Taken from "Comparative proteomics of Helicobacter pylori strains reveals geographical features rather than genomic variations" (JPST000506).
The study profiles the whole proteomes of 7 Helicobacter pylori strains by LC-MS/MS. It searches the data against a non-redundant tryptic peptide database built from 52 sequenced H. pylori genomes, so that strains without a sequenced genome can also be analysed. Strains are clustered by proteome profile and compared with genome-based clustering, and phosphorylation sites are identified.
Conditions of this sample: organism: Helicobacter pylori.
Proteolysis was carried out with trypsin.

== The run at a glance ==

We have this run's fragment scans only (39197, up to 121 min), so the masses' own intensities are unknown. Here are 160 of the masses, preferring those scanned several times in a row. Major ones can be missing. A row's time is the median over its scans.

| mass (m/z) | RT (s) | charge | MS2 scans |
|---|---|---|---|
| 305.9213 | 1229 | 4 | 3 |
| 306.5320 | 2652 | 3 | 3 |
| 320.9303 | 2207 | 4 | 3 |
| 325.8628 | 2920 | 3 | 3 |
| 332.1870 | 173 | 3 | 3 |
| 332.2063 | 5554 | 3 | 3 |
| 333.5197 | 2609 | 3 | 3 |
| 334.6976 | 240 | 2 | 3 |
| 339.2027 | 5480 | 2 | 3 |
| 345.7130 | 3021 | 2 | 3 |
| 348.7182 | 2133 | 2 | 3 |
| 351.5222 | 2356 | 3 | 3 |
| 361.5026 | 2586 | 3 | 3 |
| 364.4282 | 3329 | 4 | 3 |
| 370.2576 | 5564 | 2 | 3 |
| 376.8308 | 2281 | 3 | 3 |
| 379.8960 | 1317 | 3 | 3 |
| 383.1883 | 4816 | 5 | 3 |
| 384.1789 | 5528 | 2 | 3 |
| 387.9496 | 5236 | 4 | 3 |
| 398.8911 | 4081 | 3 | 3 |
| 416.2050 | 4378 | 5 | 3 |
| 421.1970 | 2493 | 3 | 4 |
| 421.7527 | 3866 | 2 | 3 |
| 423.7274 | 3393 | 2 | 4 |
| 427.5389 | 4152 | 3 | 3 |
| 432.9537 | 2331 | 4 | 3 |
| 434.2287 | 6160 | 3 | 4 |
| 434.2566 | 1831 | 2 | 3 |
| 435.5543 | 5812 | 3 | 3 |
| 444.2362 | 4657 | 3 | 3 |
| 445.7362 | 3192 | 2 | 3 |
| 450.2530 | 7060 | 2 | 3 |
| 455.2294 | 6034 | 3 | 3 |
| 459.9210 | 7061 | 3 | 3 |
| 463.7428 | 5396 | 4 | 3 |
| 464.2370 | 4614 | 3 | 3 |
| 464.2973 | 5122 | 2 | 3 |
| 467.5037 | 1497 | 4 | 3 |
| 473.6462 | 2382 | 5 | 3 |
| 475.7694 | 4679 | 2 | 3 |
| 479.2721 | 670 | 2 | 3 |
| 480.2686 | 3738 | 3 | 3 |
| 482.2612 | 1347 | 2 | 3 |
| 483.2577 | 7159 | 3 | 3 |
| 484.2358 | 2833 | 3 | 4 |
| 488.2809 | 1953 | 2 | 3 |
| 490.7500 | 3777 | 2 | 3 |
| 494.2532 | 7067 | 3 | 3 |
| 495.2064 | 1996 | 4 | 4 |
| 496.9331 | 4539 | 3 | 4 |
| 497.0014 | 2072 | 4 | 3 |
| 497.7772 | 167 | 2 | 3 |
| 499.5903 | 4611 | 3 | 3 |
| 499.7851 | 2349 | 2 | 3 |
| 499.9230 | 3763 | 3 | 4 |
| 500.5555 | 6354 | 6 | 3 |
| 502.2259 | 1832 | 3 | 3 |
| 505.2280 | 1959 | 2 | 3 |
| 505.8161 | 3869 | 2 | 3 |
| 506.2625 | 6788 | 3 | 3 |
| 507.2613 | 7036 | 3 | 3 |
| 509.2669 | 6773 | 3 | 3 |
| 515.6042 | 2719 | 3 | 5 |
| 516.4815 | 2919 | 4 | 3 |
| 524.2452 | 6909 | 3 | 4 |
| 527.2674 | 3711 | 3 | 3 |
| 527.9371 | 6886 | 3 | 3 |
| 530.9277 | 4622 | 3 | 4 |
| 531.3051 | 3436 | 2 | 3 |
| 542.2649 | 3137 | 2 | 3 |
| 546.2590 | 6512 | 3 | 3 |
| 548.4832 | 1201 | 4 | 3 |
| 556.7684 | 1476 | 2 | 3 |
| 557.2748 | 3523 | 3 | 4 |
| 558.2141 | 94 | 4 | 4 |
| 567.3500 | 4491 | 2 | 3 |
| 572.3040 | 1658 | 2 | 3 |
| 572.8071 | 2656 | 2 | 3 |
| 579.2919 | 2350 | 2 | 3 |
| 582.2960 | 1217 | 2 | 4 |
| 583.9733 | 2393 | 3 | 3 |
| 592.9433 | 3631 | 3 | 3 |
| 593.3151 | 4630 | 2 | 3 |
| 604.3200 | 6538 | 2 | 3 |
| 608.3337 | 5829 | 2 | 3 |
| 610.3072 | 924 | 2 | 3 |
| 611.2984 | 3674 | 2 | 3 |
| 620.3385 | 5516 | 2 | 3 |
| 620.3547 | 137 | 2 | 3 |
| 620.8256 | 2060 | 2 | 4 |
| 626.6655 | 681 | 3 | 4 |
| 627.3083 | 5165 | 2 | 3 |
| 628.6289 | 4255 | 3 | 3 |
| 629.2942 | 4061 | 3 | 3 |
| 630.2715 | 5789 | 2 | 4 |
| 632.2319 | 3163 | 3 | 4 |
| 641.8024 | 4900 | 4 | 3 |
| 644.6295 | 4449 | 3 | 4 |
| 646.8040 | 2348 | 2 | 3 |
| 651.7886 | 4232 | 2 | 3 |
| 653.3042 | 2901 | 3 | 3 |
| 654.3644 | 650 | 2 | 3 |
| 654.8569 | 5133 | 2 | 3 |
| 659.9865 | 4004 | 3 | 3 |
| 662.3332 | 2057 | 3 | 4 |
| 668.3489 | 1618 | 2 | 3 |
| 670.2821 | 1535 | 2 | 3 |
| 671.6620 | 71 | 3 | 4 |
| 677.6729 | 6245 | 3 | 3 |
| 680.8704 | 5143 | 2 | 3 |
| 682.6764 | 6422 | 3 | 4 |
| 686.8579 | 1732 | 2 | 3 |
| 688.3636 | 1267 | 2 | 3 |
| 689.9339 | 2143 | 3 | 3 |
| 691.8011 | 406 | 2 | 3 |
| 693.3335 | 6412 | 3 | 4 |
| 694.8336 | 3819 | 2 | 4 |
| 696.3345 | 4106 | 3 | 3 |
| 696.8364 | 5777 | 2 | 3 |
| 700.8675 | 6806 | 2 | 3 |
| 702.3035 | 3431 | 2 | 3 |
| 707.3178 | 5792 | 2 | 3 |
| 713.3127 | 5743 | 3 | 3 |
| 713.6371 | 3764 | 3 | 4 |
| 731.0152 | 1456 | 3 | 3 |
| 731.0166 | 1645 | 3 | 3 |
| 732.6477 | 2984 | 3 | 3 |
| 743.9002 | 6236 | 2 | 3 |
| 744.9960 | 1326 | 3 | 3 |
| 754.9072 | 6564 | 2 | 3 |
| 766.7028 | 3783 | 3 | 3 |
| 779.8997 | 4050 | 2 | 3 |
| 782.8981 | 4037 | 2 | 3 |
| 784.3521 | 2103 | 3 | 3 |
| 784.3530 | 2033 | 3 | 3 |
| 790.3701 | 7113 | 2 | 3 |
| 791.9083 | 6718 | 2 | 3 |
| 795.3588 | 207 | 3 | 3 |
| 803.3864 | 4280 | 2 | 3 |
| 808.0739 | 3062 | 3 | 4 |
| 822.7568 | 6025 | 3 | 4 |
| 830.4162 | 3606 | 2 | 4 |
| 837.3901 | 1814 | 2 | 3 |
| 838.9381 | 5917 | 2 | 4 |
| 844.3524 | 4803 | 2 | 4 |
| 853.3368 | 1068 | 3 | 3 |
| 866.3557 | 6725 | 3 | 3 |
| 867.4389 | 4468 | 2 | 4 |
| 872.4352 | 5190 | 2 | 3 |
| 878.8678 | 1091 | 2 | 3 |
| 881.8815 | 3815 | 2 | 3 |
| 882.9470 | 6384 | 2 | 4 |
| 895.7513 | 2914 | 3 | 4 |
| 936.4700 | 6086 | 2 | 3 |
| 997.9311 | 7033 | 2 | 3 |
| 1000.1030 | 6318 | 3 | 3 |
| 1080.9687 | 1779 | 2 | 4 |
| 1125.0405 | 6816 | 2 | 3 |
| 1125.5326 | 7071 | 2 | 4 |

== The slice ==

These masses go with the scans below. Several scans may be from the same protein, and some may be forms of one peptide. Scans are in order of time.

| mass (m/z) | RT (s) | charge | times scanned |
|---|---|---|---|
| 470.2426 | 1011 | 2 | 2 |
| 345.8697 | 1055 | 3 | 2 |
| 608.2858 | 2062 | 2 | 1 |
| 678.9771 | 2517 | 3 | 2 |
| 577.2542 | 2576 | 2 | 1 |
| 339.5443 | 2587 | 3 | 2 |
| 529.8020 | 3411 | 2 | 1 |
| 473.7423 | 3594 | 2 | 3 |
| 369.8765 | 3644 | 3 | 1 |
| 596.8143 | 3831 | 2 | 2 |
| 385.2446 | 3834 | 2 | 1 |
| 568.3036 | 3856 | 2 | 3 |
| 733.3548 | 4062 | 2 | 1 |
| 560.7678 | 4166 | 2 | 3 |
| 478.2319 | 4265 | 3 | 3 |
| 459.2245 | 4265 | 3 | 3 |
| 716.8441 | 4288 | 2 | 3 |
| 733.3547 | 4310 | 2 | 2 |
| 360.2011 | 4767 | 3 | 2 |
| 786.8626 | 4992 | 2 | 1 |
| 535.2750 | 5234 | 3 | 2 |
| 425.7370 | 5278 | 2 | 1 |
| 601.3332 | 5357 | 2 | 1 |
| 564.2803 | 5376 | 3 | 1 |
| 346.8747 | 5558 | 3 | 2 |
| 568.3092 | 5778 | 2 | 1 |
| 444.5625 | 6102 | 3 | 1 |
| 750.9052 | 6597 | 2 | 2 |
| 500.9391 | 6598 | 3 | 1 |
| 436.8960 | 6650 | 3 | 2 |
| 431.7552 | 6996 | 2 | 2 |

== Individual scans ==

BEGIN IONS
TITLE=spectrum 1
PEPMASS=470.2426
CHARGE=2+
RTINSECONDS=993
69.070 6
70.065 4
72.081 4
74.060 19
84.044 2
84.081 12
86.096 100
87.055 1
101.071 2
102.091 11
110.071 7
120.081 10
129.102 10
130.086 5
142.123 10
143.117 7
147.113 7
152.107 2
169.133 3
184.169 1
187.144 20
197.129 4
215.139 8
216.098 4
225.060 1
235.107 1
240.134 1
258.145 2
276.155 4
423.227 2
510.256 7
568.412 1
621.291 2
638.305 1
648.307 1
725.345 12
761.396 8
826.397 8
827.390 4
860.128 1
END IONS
Assignments: 86.096 immonium L/I, 187.144 a2+, 74.060 immonium T, 725.345 y6+, 84.081 immonium K-NH3, 129.102 y1-H2O+, 120.081 immonium F, 215.139 b2+, 826.397 y7+, 147.113 y1+, 510.256 y4+, 130.086 y1-NH3+, 276.155 y2+, 216.098 int SQ, 197.129 b2-H2O+, 101.071 immonium Q, 423.227 y3+, 258.145 y2-H2O+, 84.044 immonium E-H2O, 621.291 y5-NH3+, 235.107 int SF, 638.305 y5+
Putative IDs:
* ITSQSFEK [99%]
From: Urease accessory protein UreH (ureH, Q09067)

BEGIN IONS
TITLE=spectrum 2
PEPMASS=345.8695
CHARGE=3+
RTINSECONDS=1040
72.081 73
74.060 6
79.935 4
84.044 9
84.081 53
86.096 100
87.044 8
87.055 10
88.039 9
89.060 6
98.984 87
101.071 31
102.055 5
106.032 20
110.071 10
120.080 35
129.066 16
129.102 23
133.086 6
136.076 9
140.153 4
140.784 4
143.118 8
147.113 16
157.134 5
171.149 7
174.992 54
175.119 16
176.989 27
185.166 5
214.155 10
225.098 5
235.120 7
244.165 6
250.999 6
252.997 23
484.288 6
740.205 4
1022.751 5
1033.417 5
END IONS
Assignments: no assignments
Putative IDs: not identified

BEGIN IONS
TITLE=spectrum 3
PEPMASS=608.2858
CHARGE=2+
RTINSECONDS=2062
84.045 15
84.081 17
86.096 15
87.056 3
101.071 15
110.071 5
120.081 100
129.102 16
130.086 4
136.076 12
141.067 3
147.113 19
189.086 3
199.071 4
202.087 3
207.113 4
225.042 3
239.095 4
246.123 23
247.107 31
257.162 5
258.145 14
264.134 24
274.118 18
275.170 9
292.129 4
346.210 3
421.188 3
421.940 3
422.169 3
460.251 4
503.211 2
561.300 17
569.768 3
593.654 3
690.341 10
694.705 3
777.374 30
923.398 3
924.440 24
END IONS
Assignments: 120.081 immonium F, 777.374 y7+, 924.440 y8+, 264.134 a2+, 147.113 y1+, 274.118 b2-H2O+, 561.300 y5+, 84.081 immonium K-NH3, 129.102 y1-H2O+, 101.071 a1+, 84.045 immonium E-H2O, 258.145 y2-NH3+, 136.076 immonium Y, 690.341 y6+, 275.170 y2+, 257.162 y2-H2O+, 292.129 b2+, 130.086 y1-NH3+, 460.251 y4+, 346.210 y3+, 421.188 b3-H2O+, 422.169 b3-NH3+, 87.056 immonium N
Putative IDs:
* QYFSETNAQK [99%]
From: site-specific DNA-methyltransferase (adenine-specific) (F7218_04120, A0A7K1P049)

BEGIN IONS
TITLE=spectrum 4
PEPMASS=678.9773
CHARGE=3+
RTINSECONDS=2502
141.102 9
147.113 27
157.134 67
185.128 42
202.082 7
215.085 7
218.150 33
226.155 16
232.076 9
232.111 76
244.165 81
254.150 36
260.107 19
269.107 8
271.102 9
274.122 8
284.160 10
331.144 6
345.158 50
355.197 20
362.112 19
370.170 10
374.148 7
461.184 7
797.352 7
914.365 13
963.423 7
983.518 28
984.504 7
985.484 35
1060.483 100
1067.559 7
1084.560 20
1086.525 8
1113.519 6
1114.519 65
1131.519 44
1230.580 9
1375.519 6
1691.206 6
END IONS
Assignments: 1060.483 y9+, 232.111 int C[Carbamidomethyl]V-CO, 157.134 a2+, 345.158 b3+, 1131.519 y10+, 185.128 b2+, 218.150 y2+, 147.113 y1+, 260.107 int C[Carbamidomethyl]V, 362.112 int SNC[Carbamidomethyl], 232.076 int AC[Carbamidomethyl], 1230.580 y11+, 374.148 int NC[Carbamidomethyl]V, 461.184 int C[Carbamidomethyl]VSN, 963.423 y8+, 202.082 int SN, 331.144 int AC[Carbamidomethyl]V, 1113.519 y10-H2O+
Putative IDs:
* IAC[Carbamidomethyl]VSNC[Carbamidomethyl]VAPC[Carbamidomethyl]NRGEEAK [90%]
From: 2-nitropropane dioxygenase (B0X69_05910, A0A2A6VNF3)

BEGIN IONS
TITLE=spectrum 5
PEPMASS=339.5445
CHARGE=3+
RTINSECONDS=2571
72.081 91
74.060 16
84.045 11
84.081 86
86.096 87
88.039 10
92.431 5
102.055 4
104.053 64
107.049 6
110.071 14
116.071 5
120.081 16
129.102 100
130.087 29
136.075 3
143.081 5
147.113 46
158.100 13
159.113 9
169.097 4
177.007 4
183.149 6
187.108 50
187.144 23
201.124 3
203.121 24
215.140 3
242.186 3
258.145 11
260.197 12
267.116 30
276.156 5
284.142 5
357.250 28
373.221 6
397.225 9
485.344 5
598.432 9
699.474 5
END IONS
Assignments: 129.102 y1-H2O+, 72.081 immonium V, 86.096 immonium L/I, 84.081 immonium K-NH3, 104.053 immonium M, 187.108 int VS, 147.113 y1+, 130.087 y1-NH3+, 357.250 y3+, 203.121 a2+, 187.144 int TL-CO, 74.060 y1++, 260.197 y2+, 159.113 int VS-CO, 598.432 y5+, 699.474 y6+, 485.344 y4+, 169.097 int VS-H2O, 242.186 y2-H2O+, 215.140 int TL
Putative IDs:
* MVSTLKPLK [99%]
From: 2-nitropropane dioxygenase (B0X69_05910, A0A2A6VNF3)

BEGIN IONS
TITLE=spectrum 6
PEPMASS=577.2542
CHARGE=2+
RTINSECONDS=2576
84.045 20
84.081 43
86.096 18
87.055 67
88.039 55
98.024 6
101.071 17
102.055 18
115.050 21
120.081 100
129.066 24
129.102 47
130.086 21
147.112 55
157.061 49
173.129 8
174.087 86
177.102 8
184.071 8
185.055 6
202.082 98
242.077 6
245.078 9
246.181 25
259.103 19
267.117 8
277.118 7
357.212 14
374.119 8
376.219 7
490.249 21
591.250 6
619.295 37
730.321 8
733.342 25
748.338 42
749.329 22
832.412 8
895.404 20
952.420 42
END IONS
Assignments: 120.081 immonium F, 202.082 b2+, 174.087 a2+, 87.055 a1+, 88.039 immonium D, 147.112 y1+, 129.102 y1-H2O+, 84.081 immonium K-NH3, 748.338 y6+, 952.420 y8+, 619.295 y5+, 246.181 y2+, 130.086 y1-NH3+, 490.249 y4+, 84.045 immonium E-H2O, 895.404 y7+, 259.103 b3+, 102.055 immonium E, 357.212 y3-H2O+, 245.078 int ED, 184.071 b2-H2O+, 374.119 int EED, 730.321 y6-H2O+, 277.118 int FE, 185.055 b2-NH3+, 242.077 b3-NH3+
Putative IDs:
* NSGFEEDEVK [99%]
From: a variant or close relative of Plasminogen-binding protein PgbB (pgbB, O25534)

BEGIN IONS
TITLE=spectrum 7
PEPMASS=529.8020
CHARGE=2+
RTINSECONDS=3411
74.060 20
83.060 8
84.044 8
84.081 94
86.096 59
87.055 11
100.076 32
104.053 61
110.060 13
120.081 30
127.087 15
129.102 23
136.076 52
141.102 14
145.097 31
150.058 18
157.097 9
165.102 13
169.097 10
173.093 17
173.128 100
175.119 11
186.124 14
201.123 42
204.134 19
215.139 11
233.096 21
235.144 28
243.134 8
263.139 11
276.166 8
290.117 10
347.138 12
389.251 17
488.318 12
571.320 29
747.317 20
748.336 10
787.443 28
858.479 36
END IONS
Assignments: no assignments
Putative IDs: none found

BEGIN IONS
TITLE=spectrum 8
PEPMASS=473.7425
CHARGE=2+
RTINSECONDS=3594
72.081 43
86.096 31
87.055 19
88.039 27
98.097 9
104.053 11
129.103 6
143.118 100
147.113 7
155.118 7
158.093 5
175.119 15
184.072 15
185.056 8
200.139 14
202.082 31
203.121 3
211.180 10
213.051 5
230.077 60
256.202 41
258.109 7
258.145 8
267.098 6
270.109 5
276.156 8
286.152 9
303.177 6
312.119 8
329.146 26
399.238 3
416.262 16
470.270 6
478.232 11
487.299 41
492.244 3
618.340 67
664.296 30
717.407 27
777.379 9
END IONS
Assignments: 618.340 y5+, 230.077 b2+, 72.081 immonium V, 487.299 y4+, 202.082 a2+, 86.096 immonium L/I, 717.407 y6+, 88.039 immonium D, 329.146 b3+, 87.055 a1+, 416.262 y3+, 175.119 y1+, 104.053 immonium M, 286.152 y2-NH3+, 312.119 b3-NH3+, 303.177 y2+, 470.270 y4-NH3+, 213.051 b2-NH3+, 158.093 y1-NH3+, 399.238 y3-NH3+
Putative IDs:
* NDVMALQR [99%]
From: Chaperone protein DnaK (dnaK, P55994)

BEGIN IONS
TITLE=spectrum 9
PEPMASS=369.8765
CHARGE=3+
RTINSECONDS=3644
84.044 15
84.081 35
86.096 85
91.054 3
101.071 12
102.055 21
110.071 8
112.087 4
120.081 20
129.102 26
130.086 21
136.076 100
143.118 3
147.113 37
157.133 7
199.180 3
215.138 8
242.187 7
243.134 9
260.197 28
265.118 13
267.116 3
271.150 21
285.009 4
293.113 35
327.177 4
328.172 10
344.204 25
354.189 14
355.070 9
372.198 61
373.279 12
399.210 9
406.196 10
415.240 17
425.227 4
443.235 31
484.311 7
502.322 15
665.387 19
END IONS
Assignments: 136.076 immonium Y, 86.096 immonium L/I, 372.198 b3+, 147.113 y1+, 84.081 immonium K-NH3, 293.113 int YE, 443.235 b4+, 260.197 y2+, 129.102 y1-H2O+, 344.204 a3+, 271.150 b2+, 130.086 y1-NH3+, 102.055 immonium E, 665.387 y5+, 415.240 a4+, 84.044 immonium E-H2O, 502.322 y4+, 354.189 b3-H2O+, 265.118 int YE-CO, 373.279 y3+, 406.196 int YEI, 243.134 int EI, 215.138 int EI-CO, 242.187 y2-H2O+, 484.311 y4-H2O+, 425.227 b4-H2O+, 112.087 immonium R-NH3
Putative IDs:
* RNTAYEILK [99%]
From: Cyclic dehypoxanthine futalosine synthase (mqnC, A0A1A9H8C2)

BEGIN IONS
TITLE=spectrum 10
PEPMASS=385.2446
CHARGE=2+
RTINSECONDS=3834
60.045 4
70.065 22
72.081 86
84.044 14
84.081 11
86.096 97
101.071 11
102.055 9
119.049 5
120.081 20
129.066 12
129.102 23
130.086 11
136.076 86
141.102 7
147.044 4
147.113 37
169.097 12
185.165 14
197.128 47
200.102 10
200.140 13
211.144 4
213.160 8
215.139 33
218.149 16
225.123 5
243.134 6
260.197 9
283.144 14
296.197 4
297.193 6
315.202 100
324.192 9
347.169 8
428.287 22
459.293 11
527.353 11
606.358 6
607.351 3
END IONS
Assignments: 315.202 y3+, 86.096 immonium L/I, 72.081 immonium V, 147.113 y1+, 215.139 a2+, 129.102 y1-H2O+, 428.287 y4+, 70.065 immonium P, 218.149 y2+, 185.165 int IV-CO, 84.044 immonium E-H2O, 200.140 y2-H2O+, 169.097 int PA, 84.081 immonium K-NH3, 527.353 y5+, 130.086 y1-NH3+, 102.055 a1+, 324.192 b3-H2O+, 213.160 int IV, 141.102 int PA-CO, 297.193 y3-H2O+, 243.134 b2+, 225.123 b2-H2O+, 211.144 int LP
Putative IDs:
* EIVLPAK [99%]
From: Band 7 domain-containing protein (BIZ48_00650, A0A024C3S1)

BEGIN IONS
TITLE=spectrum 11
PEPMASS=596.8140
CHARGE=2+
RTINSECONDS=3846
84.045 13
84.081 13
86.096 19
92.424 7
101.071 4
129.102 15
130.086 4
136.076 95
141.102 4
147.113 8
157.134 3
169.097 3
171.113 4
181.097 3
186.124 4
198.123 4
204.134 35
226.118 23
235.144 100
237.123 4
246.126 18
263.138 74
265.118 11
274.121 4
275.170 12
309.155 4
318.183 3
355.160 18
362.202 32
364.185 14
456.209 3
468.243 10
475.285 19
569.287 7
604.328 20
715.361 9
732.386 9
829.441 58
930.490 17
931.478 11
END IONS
Assignments: no assignments
Putative IDs: not identified

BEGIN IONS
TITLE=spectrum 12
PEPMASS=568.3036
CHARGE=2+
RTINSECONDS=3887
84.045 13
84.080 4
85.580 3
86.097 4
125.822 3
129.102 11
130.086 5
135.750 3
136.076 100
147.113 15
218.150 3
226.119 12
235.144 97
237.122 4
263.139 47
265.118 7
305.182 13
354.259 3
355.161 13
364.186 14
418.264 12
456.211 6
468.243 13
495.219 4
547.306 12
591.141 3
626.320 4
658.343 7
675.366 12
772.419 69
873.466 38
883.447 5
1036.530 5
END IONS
Assignments: 136.076 immonium Y, 235.144 a2+, 772.419 y7+, 263.139 b2+, 873.466 y8+, 147.113 y1+, 364.186 b3+, 305.182 y3+, 468.243 int PQEI, 355.161 int PQE, 84.045 immonium E-H2O, 226.119 int PQ, 418.264 y4+, 675.366 y6+, 547.306 y5+, 129.102 y1-H2O+, 658.343 y6-NH3+, 265.118 int YT, 456.211 int TPQE, 130.086 y1-NH3+, 1036.530 y9+, 84.080 immonium K-NH3, 86.097 immonium L/I, 237.122 int YT-CO, 218.150 y2+
Putative IDs:
* VYTPQEISAK [99%]
From: Chaperone protein DnaK (dnaK, P55994)

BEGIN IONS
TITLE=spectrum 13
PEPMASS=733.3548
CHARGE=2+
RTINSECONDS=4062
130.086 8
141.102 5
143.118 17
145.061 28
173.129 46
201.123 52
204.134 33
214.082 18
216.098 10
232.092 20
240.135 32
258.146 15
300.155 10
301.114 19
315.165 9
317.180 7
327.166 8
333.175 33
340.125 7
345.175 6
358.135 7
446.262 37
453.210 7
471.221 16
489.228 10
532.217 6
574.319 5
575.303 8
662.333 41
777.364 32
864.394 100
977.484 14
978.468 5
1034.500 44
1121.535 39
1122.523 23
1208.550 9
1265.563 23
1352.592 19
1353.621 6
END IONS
Assignments: 864.394 y7+, 201.123 b2+, 173.129 a2+, 1034.500 y9+, 662.333 y5+, 1121.535 y10+, 446.262 y3+, 333.175 y2+, 240.135 b3-H2O+, 777.364 y6+, 145.061 int SG, 1265.563 y12+, 232.092 int SGS, 1352.592 y13+, 214.082 int SGS-H2O, 471.221 b6-H2O+, 258.146 b3+, 977.484 y8+, 489.228 b6+, 300.155 int IE[Carbamidomethyl], 1208.550 y11+, 315.165 y2-H2O+, 130.086 y1-NH3+, 575.303 y4+, 327.166 b4-H2O+, 317.180 a4+, 345.175 b4+
Putative IDs:
* ISGSSGLSDSEIE[Carbamidomethyl]K [40%]
* ISGSSGLSDSEIEK[Carbamidomethyl] [35%]
From: Chaperone protein DnaK (dnaK, P55994), if the peptide is right

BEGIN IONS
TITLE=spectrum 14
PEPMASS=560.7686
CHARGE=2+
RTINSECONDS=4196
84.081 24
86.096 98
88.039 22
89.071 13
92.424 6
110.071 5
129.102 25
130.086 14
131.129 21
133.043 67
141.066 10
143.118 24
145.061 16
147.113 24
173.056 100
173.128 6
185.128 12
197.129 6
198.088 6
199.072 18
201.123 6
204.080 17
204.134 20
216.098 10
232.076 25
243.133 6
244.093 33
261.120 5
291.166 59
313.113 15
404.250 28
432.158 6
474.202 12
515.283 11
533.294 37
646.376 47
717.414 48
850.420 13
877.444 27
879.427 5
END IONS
Assignments: 173.056 b2+, 86.096 immonium L/I, 133.043 immonium C(cam), 291.166 y3+, 717.414 y7+, 646.376 y6+, 533.294 y5+, 244.093 b3+, 404.250 y4+, 877.444 y8+, 129.102 y1-H2O+, 232.076 int AC[Carbamidomethyl], 84.081 immonium K-NH3, 147.113 y1+, 88.039 a1+, 204.134 y2+, 204.080 int AC[Carbamidomethyl]-CO, 145.061 a2+, 130.086 y1-NH3+, 185.128 int AI, 474.202 int C[Carbamidomethyl]AIE, 515.283 y5-H2O+, 216.098 a3+, 243.133 int IE, 201.123 int IS, 173.128 int IS-CO
Putative IDs:
* N[Deamidated]GAC[Carbamidomethyl]AIEISGK [98%]
From: Chaperone protein DnaK (dnaK, P55994)

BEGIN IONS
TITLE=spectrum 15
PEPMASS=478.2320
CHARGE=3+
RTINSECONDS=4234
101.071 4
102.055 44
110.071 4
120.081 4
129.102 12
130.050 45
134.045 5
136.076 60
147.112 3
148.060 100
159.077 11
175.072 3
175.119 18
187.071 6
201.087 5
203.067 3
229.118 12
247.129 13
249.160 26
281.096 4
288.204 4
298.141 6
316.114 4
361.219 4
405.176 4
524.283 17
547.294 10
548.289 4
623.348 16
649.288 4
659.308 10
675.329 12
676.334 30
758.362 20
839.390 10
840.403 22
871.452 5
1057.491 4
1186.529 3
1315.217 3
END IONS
Assignments: 148.060 y1+, 130.050 y1-H2O+, 102.055 immonium E, 758.362 b6+, 247.129 y2+, 229.118 y2-H2O+, 675.329 y6+, 659.308 b5+, 871.452 b7+, 316.114 int DAE
Putative IDs:
* KK[Carbamidomethyl]DDDVIDAEVE [30%]
* KKDDD[Carbamidomethyl]VIDAEVE [15%]
* KKD[Carbamidomethyl]DDVIDAEVE [15%]
* KKDD[Carbamidomethyl]DVIDAEVE [15%]
From: Chaperone protein DnaK (dnaK, P55994), if the peptide is right

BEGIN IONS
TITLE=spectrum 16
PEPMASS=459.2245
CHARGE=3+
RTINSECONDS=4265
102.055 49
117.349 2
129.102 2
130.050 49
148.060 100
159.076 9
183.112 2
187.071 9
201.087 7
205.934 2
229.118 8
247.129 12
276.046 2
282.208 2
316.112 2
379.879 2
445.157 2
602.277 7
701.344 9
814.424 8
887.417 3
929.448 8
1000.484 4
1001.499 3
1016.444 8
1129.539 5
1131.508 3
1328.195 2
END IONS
Assignments: 148.060 y1+, 130.050 y1-H2O+, 102.055 immonium E, 247.129 y2+, 159.076 int DA-CO, 701.344 b6+, 187.071 int DA, 814.424 b7+, 929.448 b8+, 229.118 y2-H2O+, 201.087 int AE, 602.277 b5+, 1129.539 b10+, 1000.484 b9+, 129.102 b2++, 445.157 int DDDV, 316.112 int DAE
Putative IDs:
* KKDDDVIDAEVE [99%]
From: Chaperone protein DnaK (dnaK, P55994)

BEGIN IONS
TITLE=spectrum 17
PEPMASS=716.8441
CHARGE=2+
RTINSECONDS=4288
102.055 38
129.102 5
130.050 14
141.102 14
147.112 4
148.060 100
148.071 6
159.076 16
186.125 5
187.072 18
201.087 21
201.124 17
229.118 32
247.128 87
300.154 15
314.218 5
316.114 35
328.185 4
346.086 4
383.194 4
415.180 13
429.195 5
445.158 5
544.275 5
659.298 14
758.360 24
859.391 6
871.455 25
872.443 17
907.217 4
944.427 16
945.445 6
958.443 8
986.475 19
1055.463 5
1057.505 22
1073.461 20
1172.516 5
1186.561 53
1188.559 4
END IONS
Against scan 16, the neutral mass is about 57.02 Da heavier. Recurring here: that scan's y1+ and y2+. Moved by the same mass: scan 16's b5+ to 659.298, b6+ to 758.360, b7+ to 871.455, b8+ to 986.475, b9+ to 1057.505.
Assignments: 148.060 y1+, 247.128 y2+, 1186.561 b10+, 102.055 immonium E, 316.114 int DAE, 229.118 y2-H2O+, 871.455 b7+, 758.360 b6+, 1057.505 b9+, 201.087 int AE, 986.475 b8+, 187.072 int DA, 159.076 int DA-CO, 300.154 int IDA, 130.050 y1-H2O+, 659.298 b5+, 415.180 int DAEV, 186.125 b1+, 544.275 b4+, 429.195 y4-H2O+, 445.158 int DDDV, 314.218 b2+, 346.086 int DDD, 328.185 int DVI
Putative IDs:
* [Carbamidomethyl]-KKDDDVIDAEVE [50%]
* K[Carbamidomethyl]KDDDVIDAEVE [20%]
* KK[Carbamidomethyl]DDDVIDAEVE [20%]
From: Chaperone protein DnaK (dnaK, P55994)

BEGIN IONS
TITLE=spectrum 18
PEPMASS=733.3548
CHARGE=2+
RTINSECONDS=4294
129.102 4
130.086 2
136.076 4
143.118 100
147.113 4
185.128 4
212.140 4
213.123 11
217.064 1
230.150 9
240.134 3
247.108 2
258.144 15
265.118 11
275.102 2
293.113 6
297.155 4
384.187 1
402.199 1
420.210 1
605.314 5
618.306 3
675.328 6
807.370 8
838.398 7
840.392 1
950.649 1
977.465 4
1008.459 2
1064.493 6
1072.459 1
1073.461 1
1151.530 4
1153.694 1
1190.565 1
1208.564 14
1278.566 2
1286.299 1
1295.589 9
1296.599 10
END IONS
Assignments: 143.118 a1+, 258.144 b2+, 1208.564 y12+, 1296.599 y13+ iso1, 1295.589 y13+, 230.150 a2+, 807.370 y7+, 1064.493 y10+, 605.314 y5+, 977.465 y9+, 147.113 y1+, 1151.530 y11+, 297.155 b3-H2O+, 129.102 y1-H2O+, 240.134 b2-H2O+, 130.086 y1-NH3+, 1278.566 y13-NH3+, 1190.565 b12+, 402.199 b4+, 384.187 b4-H2O+
Putative IDs:
* [Carbamidomethyl]-ISGSSGLSDSEIEK [75%]
From: Chaperone protein DnaK (dnaK, P55994), if the peptide is right

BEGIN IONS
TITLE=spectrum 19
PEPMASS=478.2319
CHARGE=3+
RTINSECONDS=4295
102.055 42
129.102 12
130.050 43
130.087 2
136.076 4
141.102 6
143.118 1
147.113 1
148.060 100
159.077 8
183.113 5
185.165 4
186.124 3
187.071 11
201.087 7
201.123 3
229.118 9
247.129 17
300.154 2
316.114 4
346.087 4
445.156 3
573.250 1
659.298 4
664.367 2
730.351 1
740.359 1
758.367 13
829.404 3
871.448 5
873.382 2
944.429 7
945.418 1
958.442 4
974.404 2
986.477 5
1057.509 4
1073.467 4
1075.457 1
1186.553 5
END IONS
Assignments: 148.060 y1+, 130.050 y1-H2O+, 102.055 immonium E, 247.129 y2+, 758.367 b6+, 187.071 int DA, 229.118 y2-H2O+, 159.077 int DA-CO, 201.087 int AE, 871.448 b7+, 1186.553 b10+, 986.477 b8+, 346.087 int DDD, 316.114 int DAE, 1057.509 b9+, 659.298 b5+, 186.124 b1+, 445.156 int DDDV, 300.154 int IDA, 740.359 b6-H2O+
Putative IDs:
* [Carbamidomethyl]-KKDDDVIDAEVE [20%]
* KK[Carbamidomethyl]DDDVIDAEVE [15%]
* K[Carbamidomethyl]KDDDVIDAEVE [15%]
* KKDDD[Carbamidomethyl]VIDAEVE [10%]
From: Chaperone protein DnaK (dnaK, P55994), if the peptide is right

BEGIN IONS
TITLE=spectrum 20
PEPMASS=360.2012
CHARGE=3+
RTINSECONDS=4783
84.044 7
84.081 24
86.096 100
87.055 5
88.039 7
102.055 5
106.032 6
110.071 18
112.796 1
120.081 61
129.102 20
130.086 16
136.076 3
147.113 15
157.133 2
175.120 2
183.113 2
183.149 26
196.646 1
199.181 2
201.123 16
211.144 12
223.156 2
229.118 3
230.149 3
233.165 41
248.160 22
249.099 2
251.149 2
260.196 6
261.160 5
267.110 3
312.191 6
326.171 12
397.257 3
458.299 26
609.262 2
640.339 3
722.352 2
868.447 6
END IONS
Assignments: 86.096 immonium L/I, 183.149 a2+, 84.081 immonium K-NH3, 129.102 y1-H2O+, 110.071 immonium H, 201.123 int ID-CO, 130.086 y1-NH3+, 147.113 y1+, 211.144 b2+, 326.171 b3+, 84.044 immonium E-H2O, 88.039 immonium D, 868.447 y7+, 260.196 y2+, 102.055 immonium E, 87.055 immonium N, 397.257 y3+, 640.339 y5+, 267.110 int EH, 229.118 int ID, 251.149 int HL, 223.156 int HL-CO, 249.099 int EH-H2O
Putative IDs:
* PIDLNEHLK [99%]
From: Band 7 domain-containing protein (BIZ48_00650, A0A024C3S1)

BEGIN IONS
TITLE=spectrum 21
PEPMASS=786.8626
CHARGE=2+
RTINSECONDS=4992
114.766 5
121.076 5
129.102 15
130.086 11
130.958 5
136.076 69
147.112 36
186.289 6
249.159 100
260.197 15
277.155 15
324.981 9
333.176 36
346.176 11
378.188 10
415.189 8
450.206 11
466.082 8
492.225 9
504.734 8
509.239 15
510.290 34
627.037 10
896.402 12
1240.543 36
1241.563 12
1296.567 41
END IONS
Assignments: 249.159 a2+, 136.076 immonium Y, 1296.567 y11+, 147.112 y1+, 333.176 y3+, 1240.543 b10+, 129.102 y1-H2O+, 277.155 b2+, 896.402 y7+, 130.086 y1-NH3+
Putative IDs:
* IYGDVEERYDGEK [90%]
From: histidine kinase (F7218_05885, A0A7K1P1L9)

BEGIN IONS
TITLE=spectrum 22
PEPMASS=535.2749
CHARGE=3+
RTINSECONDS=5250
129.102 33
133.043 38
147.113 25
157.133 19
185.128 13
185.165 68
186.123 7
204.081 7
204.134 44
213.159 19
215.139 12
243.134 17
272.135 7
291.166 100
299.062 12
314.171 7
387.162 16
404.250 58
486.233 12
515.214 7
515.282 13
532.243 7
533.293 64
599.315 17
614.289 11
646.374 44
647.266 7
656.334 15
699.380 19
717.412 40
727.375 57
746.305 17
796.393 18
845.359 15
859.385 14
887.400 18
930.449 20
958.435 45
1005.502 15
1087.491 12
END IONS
Relative to scan 14, the neutral mass is about 483.28 Da heavier. The peaks in common include that scan's y1+, y2+, y3+, y4+, y5+, y6+ and y7+. Shifted by that mass: scan 14's b2+ to 656.334 (b6+ here), b3+ to 727.375 (b7+ here).
Assignments: 291.166 y3+, 185.165 a2+, 533.293 y5+, 404.250 y4+, 727.375 b7+, 958.435 b9+, 646.374 y6+, 204.134 y2+, 717.412 y7+, 133.043 immonium C(cam), 129.102 y1-H2O+, 147.113 y1+, 930.449 a9+, 213.159 b2+, 157.133 int AI-CO, 699.380 a7+, 887.400 b8+, 243.134 int IE, 599.315 b5+, 387.162 int DRN[Deamidated], 656.334 b6+, 1005.502 y10+, 515.282 y5-H2O+, 185.128 int AI, 486.233 int VDRN[Deamidated], 215.139 int IE-CO, 186.123 y2-H2O+, 272.135 int DR, 314.171 int AIE
Putative IDs:
* IVDRN[Deamidated]GAC[Carbamidomethyl]AIEISGK [98%]
From: Chaperone protein DnaK (dnaK, P55994)

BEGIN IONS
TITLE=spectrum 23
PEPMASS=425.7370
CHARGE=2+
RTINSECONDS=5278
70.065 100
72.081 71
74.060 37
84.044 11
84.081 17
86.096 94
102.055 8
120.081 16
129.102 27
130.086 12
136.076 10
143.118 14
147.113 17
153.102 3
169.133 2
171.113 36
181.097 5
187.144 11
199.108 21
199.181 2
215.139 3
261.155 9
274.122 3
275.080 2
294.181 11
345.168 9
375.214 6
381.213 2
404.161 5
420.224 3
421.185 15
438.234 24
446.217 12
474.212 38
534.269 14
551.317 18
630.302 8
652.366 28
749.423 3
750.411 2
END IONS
Assignments: 70.065 immonium P, 86.096 immonium L/I, 74.060 a1+, 171.113 a2+, 652.366 y6+, 129.102 y1-H2O+, 438.234 y4+, 199.108 b2+, 551.317 y5+, 147.113 y1+, 84.081 immonium K-NH3, 120.081 immonium F, 130.086 y1-NH3+, 187.144 int TI-CO, 294.181 y2+, 375.214 y7++, 181.097 b2-H2O+, 749.423 y7+, 215.139 int TI, 420.224 y4-H2O+, 381.213 y3+
Putative IDs:
* TPTIGSFK [99%]
From: Plasminogen-binding protein PgbB (pgbB, O25534)

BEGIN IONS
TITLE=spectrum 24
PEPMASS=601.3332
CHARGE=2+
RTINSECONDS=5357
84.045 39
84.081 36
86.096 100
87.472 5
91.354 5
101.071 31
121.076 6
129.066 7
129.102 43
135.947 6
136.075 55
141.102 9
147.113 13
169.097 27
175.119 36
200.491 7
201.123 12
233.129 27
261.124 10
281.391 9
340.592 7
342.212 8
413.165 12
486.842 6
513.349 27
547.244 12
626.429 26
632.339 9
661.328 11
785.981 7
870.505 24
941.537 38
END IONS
Assignments: 86.096 immonium L/I, 136.075 immonium Y, 84.045 immonium E-H2O, 941.537 y8+, 84.081 immonium K-NH3, 175.119 y1+, 233.129 a2+, 169.097 int PA, 513.349 y4+, 626.429 y5+, 870.505 y7+, 413.165 int PAED, 261.124 b2+, 141.102 int PA-CO
Putative IDs:
* YPAEDLPIKR [98%]
From: Band 7 domain-containing protein (BIZ48_00650, A0A024C3S1)

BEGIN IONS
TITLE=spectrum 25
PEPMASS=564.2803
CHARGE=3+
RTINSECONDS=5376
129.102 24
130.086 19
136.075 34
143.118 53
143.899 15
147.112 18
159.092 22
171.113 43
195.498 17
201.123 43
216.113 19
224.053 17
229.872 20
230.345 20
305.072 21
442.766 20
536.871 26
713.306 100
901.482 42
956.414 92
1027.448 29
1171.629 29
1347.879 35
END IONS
Assignments: no assignments
Putative IDs: none found

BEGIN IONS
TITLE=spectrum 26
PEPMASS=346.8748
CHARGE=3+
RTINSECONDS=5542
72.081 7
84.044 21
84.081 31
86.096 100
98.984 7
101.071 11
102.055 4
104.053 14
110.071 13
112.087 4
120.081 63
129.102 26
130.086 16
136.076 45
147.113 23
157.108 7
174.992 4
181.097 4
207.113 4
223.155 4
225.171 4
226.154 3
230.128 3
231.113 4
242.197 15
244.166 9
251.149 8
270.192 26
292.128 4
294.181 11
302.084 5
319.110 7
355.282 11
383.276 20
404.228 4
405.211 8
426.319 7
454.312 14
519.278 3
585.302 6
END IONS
Assignments: 86.096 immonium L/I, 120.081 immonium F, 136.076 immonium Y, 84.081 immonium K-NH3, 129.102 y1-H2O+, 270.192 b2+, 147.113 y1+, 84.044 immonium Q-NH3, 383.276 b3+, 130.086 y1-NH3+, 242.197 a2+, 454.312 b4+, 101.071 immonium Q, 355.282 a3+, 294.181 y2+, 405.211 y3-NH3+, 426.319 a4+, 585.302 y4+, 112.087 immonium R-NH3, 292.128 int YQ, 404.228 y3-H2O+
Putative IDs:
* RIIAYQFK [99%]
From: UTP--glucose-1-phosphate uridylyltransferase (galU, A0A0K9MLR4)

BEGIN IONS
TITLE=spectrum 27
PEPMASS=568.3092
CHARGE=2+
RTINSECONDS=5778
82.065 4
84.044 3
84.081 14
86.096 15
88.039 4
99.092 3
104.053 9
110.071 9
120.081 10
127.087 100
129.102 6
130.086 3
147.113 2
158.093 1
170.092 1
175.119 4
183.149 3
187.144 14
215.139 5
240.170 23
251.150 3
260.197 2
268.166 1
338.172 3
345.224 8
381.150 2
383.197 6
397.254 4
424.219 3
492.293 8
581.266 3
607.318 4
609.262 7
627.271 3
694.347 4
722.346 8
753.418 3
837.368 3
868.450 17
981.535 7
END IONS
Against scan 20, the neutral mass is about 57.02 Da heavier. Shared peaks include that scan's y1+, y2+, y3+ and y7+. Moved by the same mass: that scan's b2+ to 268.166, b3+ to 383.197.
Assignments: 127.087 a1+, 240.170 a2+, 868.450 y7+, 86.096 immonium L/I, 84.081 immonium K-NH3, 110.071 immonium H, 981.535 y8+, 383.197 b3+, 129.102 y1-H2O+, 397.254 y3+, 88.039 immonium D, 753.418 y6+, 130.086 y1-NH3+, 84.044 immonium E-H2O, 251.150 int HL, 381.150 int NEH, 147.113 y1+, 260.197 y2+, 268.166 b2+
Putative IDs:
* [Carbamidomethyl]-PIDLNEHLK [85%]
From: Band 7 domain-containing protein (BIZ48_00650, A0A024C3S1)

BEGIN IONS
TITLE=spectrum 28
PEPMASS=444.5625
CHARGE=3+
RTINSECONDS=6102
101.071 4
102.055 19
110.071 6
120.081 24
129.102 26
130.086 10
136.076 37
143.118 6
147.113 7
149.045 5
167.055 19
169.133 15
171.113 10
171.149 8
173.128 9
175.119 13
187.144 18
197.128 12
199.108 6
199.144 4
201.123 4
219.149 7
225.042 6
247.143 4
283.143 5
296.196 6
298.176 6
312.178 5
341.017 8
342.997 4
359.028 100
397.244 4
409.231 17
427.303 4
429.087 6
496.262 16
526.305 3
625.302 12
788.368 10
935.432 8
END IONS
Assignments: 136.076 immonium Y, 120.081 immonium F, 102.055 immonium E, 409.231 y3+, 496.262 y4+, 175.119 y1+, 625.302 y5+, 171.113 a2+, 788.368 y6+, 935.432 y7+, 110.071 immonium H, 298.176 b3+, 199.108 b2+, 296.196 int PVV, 312.178 y2+, 397.244 b4+, 526.305 b5-H2O+
Putative IDs:
* TPVVFYESPHR [99%]
From: Ribosomal RNA small subunit methyltransferase I (rsmI, A0A4Y4UQF3)

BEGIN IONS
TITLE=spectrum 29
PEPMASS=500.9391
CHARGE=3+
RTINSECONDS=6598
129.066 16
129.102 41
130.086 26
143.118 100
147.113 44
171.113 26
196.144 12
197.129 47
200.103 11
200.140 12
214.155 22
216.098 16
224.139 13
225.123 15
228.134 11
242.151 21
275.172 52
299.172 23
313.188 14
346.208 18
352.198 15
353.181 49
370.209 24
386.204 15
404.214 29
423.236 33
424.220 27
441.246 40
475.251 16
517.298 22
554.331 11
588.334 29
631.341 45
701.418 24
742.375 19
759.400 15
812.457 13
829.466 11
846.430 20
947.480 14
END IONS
Assignments: 275.172 y3+, 353.181 b3-NH3+, 631.341 y6+, 147.113 y1+, 129.102 y1-H2O+, 441.246 b4+, 423.236 b4-H2O+, 404.214 y4+, 424.220 b4-NH3+, 130.086 y1-NH3+, 370.209 b3+, 517.298 y5+, 214.155 a2+, 242.151 b2+, 846.430 y8+, 742.375 y7-NH3+, 216.098 int SQ, 129.066 int GA, 386.204 y4-H2O+, 352.198 b3-H2O+, 225.123 b2-NH3+, 759.400 y7+, 313.188 int LQA, 947.480 y9+, 224.139 b2-H2O+, 200.140 y2-H2O+, 554.331 b5+, 228.134 int NL, 200.103 int QA
Putative IDs:
* QLQAITSQNLEGAK [99%]
From: histidine kinase (F7218_05885, A0A7K1P1L9)

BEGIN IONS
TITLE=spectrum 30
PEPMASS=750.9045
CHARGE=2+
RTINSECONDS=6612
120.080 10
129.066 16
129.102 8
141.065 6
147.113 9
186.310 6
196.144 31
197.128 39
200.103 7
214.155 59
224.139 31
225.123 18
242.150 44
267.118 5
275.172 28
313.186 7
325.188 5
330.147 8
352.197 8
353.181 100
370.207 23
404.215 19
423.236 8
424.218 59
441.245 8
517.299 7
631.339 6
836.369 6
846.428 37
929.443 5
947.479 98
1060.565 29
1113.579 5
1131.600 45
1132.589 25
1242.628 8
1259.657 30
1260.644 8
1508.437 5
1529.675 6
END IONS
Same neutral mass as scan 29, in a different charge state and at about the same time. Shared peaks include scan 29's b4+, y1+, y3+, y4+, y5+, y6+, y8+ and y9+.
Assignments: 353.181 b3-NH3+, 947.479 y9+, 424.218 b4-NH3+, 214.155 a2+, 1131.600 y11+, 242.150 b2+, 846.428 y8+, 224.139 b2-H2O+, 1259.657 y12+, 1060.565 y10+, 275.172 y3+, 370.207 b3+, 404.215 y4+, 225.123 b2-NH3+, 129.066 int GA, 147.113 y1+, 352.197 b3-H2O+, 423.236 b4-H2O+, 441.245 b4+, 129.102 y1-H2O+, 1242.628 y12-NH3+, 313.186 int LQA, 200.103 int QA, 517.299 y5+, 631.339 y6+, 1113.579 y11-H2O+
Putative IDs:
* QLQAITSQNLEGAK [99%]
From: histidine kinase (F7218_05885, A0A7K1P1L9)

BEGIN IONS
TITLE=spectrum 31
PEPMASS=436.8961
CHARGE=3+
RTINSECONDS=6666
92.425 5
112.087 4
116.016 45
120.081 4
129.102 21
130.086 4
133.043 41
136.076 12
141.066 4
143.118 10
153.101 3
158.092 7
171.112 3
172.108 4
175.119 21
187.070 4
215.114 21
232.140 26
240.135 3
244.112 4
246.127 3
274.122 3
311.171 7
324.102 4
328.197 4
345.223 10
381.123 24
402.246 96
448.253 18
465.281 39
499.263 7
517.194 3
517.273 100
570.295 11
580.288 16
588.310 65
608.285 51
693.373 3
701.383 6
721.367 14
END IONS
Assignments: 517.273 y5+, 402.246 y4+, 588.310 y6+, 608.285 b5+, 133.043 immonium C(cam), 232.140 y2+, 381.123 int GYC[Carbamidomethyl], 175.119 y1+, 215.114 y2-NH3+, 448.253 b4+, 580.288 a5+, 721.367 b6+, 136.076 immonium Y, 570.295 y6-H2O+, 345.223 y3+, 143.118 int GL-CO, 158.092 y1-NH3+, 499.263 y5-H2O+, 324.102 int YC[Carbamidomethyl], 112.087 immonium R-NH3, 328.197 y3-NH3+, 187.070 int AD, 171.112 int GL, 693.373 a6+, 274.122 int C[Carbamidomethyl]I, 246.127 int C[Carbamidomethyl]I-CO
Putative IDs:
* KVGYC[Carbamidomethyl]IADGLGR [99%]
From: 2-nitropropane dioxygenase (B0X69_05910, A0A2A6VNF3)

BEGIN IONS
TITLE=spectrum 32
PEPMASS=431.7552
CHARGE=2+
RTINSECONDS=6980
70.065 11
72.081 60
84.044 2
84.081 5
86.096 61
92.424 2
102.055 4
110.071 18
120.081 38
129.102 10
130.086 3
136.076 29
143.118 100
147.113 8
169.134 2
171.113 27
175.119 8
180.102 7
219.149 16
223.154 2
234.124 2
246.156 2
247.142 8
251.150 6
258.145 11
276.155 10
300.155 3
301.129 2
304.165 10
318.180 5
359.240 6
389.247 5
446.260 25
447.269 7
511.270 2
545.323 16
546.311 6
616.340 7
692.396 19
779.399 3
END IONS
Assignments: 143.118 a2+, 86.096 immonium L/I, 72.081 immonium V, 120.081 immonium F, 171.113 b2+, 446.260 y4+, 692.396 y6+, 219.149 int VF-CO, 545.323 y5+, 258.145 y2-H2O+, 276.155 y2+, 304.165 int FVG, 129.102 y1-H2O+, 147.113 y1+, 247.142 int VF, 84.081 immonium K-NH3, 318.180 b3+, 102.055 immonium E, 130.086 y1-NH3+, 300.155 int GLE, 84.044 immonium E-H2O
Putative IDs:
* AVFVGLEK [99%]
From: Pyridoxine 5'-phosphate synthase (pdxJ, A0A6F8EW83)
Probable co-eluting peptide: LM[Oxidation]LHYAGELAR (3+, m/z 430.56): 175.119 y1+, 246.156 y2+, 359.240 y3+, 511.270 b4+, 616.340 y6+, 779.399 y7+

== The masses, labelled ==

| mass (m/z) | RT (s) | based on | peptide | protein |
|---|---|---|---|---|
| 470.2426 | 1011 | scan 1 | ITSQSFEK | ureH |
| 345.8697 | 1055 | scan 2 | no label | - |
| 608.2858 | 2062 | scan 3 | QYFSETNAQK | site-specific DNA-methyltransferase (adenine-specific) (A0A7K1P049) |
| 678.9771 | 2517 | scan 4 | IAC[Carbamidomethyl]VSNC[Carbamidomethyl]VAPC[Carbamidomethyl]NRGEEAK | 2-nitropropane dioxygenase (A0A2A6VNF3) |
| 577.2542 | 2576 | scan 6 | NSGFEEDEVK | a variant or close relative of pgbB |
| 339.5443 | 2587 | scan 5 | MVSTLKPLK | 2-nitropropane dioxygenase (A0A2A6VNF3) |
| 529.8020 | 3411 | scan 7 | no label | - |
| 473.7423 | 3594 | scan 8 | NDVMALQR | dnaK |
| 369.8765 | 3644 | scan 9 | RNTAYEILK | mqnC |
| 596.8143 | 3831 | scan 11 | no label | - |
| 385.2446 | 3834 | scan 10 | EIVLPAK | Band 7 domain-containing protein (A0A024C3S1) |
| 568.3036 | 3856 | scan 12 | VYTPQEISAK | dnaK |
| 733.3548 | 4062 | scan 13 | ISGSSGLSDSEIE[Carbamidomethyl]K (only a guess) | dnaK, if the peptide is right |
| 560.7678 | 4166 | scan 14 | N[Deamidated]GAC[Carbamidomethyl]AIEISGK | dnaK |
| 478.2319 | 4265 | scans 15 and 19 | KK[Carbamidomethyl]DDDVIDAEVE (only a guess) | dnaK, if the peptide is right |
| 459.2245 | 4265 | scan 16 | KKDDDVIDAEVE | dnaK |
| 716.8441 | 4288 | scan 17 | [Carbamidomethyl]-KKDDDVIDAEVE (site uncertain) | dnaK |
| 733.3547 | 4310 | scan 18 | [Carbamidomethyl]-ISGSSGLSDSEIEK (uncertain) | dnaK, if the peptide is right |
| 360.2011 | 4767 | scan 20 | PIDLNEHLK | Band 7 domain-containing protein (A0A024C3S1) |
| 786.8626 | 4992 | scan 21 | IYGDVEERYDGEK | histidine kinase (A0A7K1P1L9) |
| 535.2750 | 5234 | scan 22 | IVDRN[Deamidated]GAC[Carbamidomethyl]AIEISGK | dnaK |
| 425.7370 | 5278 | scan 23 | TPTIGSFK | pgbB |
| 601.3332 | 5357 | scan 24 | YPAEDLPIKR | Band 7 domain-containing protein (A0A024C3S1) |
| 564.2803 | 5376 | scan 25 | no label | - |
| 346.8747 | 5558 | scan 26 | RIIAYQFK | galU |
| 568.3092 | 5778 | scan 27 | [Carbamidomethyl]-PIDLNEHLK | Band 7 domain-containing protein (A0A024C3S1) |
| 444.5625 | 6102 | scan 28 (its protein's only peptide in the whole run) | TPVVFYESPHR | rsmI (rests on one peptide) |
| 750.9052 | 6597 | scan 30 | QLQAITSQNLEGAK | histidine kinase (A0A7K1P1L9) |
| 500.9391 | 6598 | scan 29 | QLQAITSQNLEGAK | histidine kinase (A0A7K1P1L9) |
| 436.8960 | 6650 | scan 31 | KVGYC[Carbamidomethyl]IADGLGR | 2-nitropropane dioxygenase (A0A2A6VNF3) |
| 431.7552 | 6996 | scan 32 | AVFVGLEK | pdxJ |

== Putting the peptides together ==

- Scans 4, 5 and 31: 3 peptides of 2-nitropropane dioxygenase (B0X69_05910, A0A2A6VNF3). These scans cover residues 1-9 and 298-327 of its 363 residues.
- Scans 6 and 23: 2 peptides of Plasminogen-binding protein PgbB (pgbB, O25534) or of its close relatives.
- Scans 8, 12, 14, 16, 17 and 22: 5 peptides of Chaperone protein DnaK (dnaK, P55994). These scans cover residues 93-117, 248-255 and 609-620 of its 620 residues. Scans 13, 15, 18 and 19 may belong here too.
- Scans 10, 20, 24 and 27: 3 peptides of Band 7 domain-containing protein (BIZ48_00650, A0A024C3S1). These scans cover residues 2-10, 186-195 and 227-233 of its 362 residues.
- Scans 21, 29 and 30: 2 peptides of histidine kinase (F7218_05885, A0A7K1P1L9). These scans cover residues 125-138 and 298-310 of its 810 residues.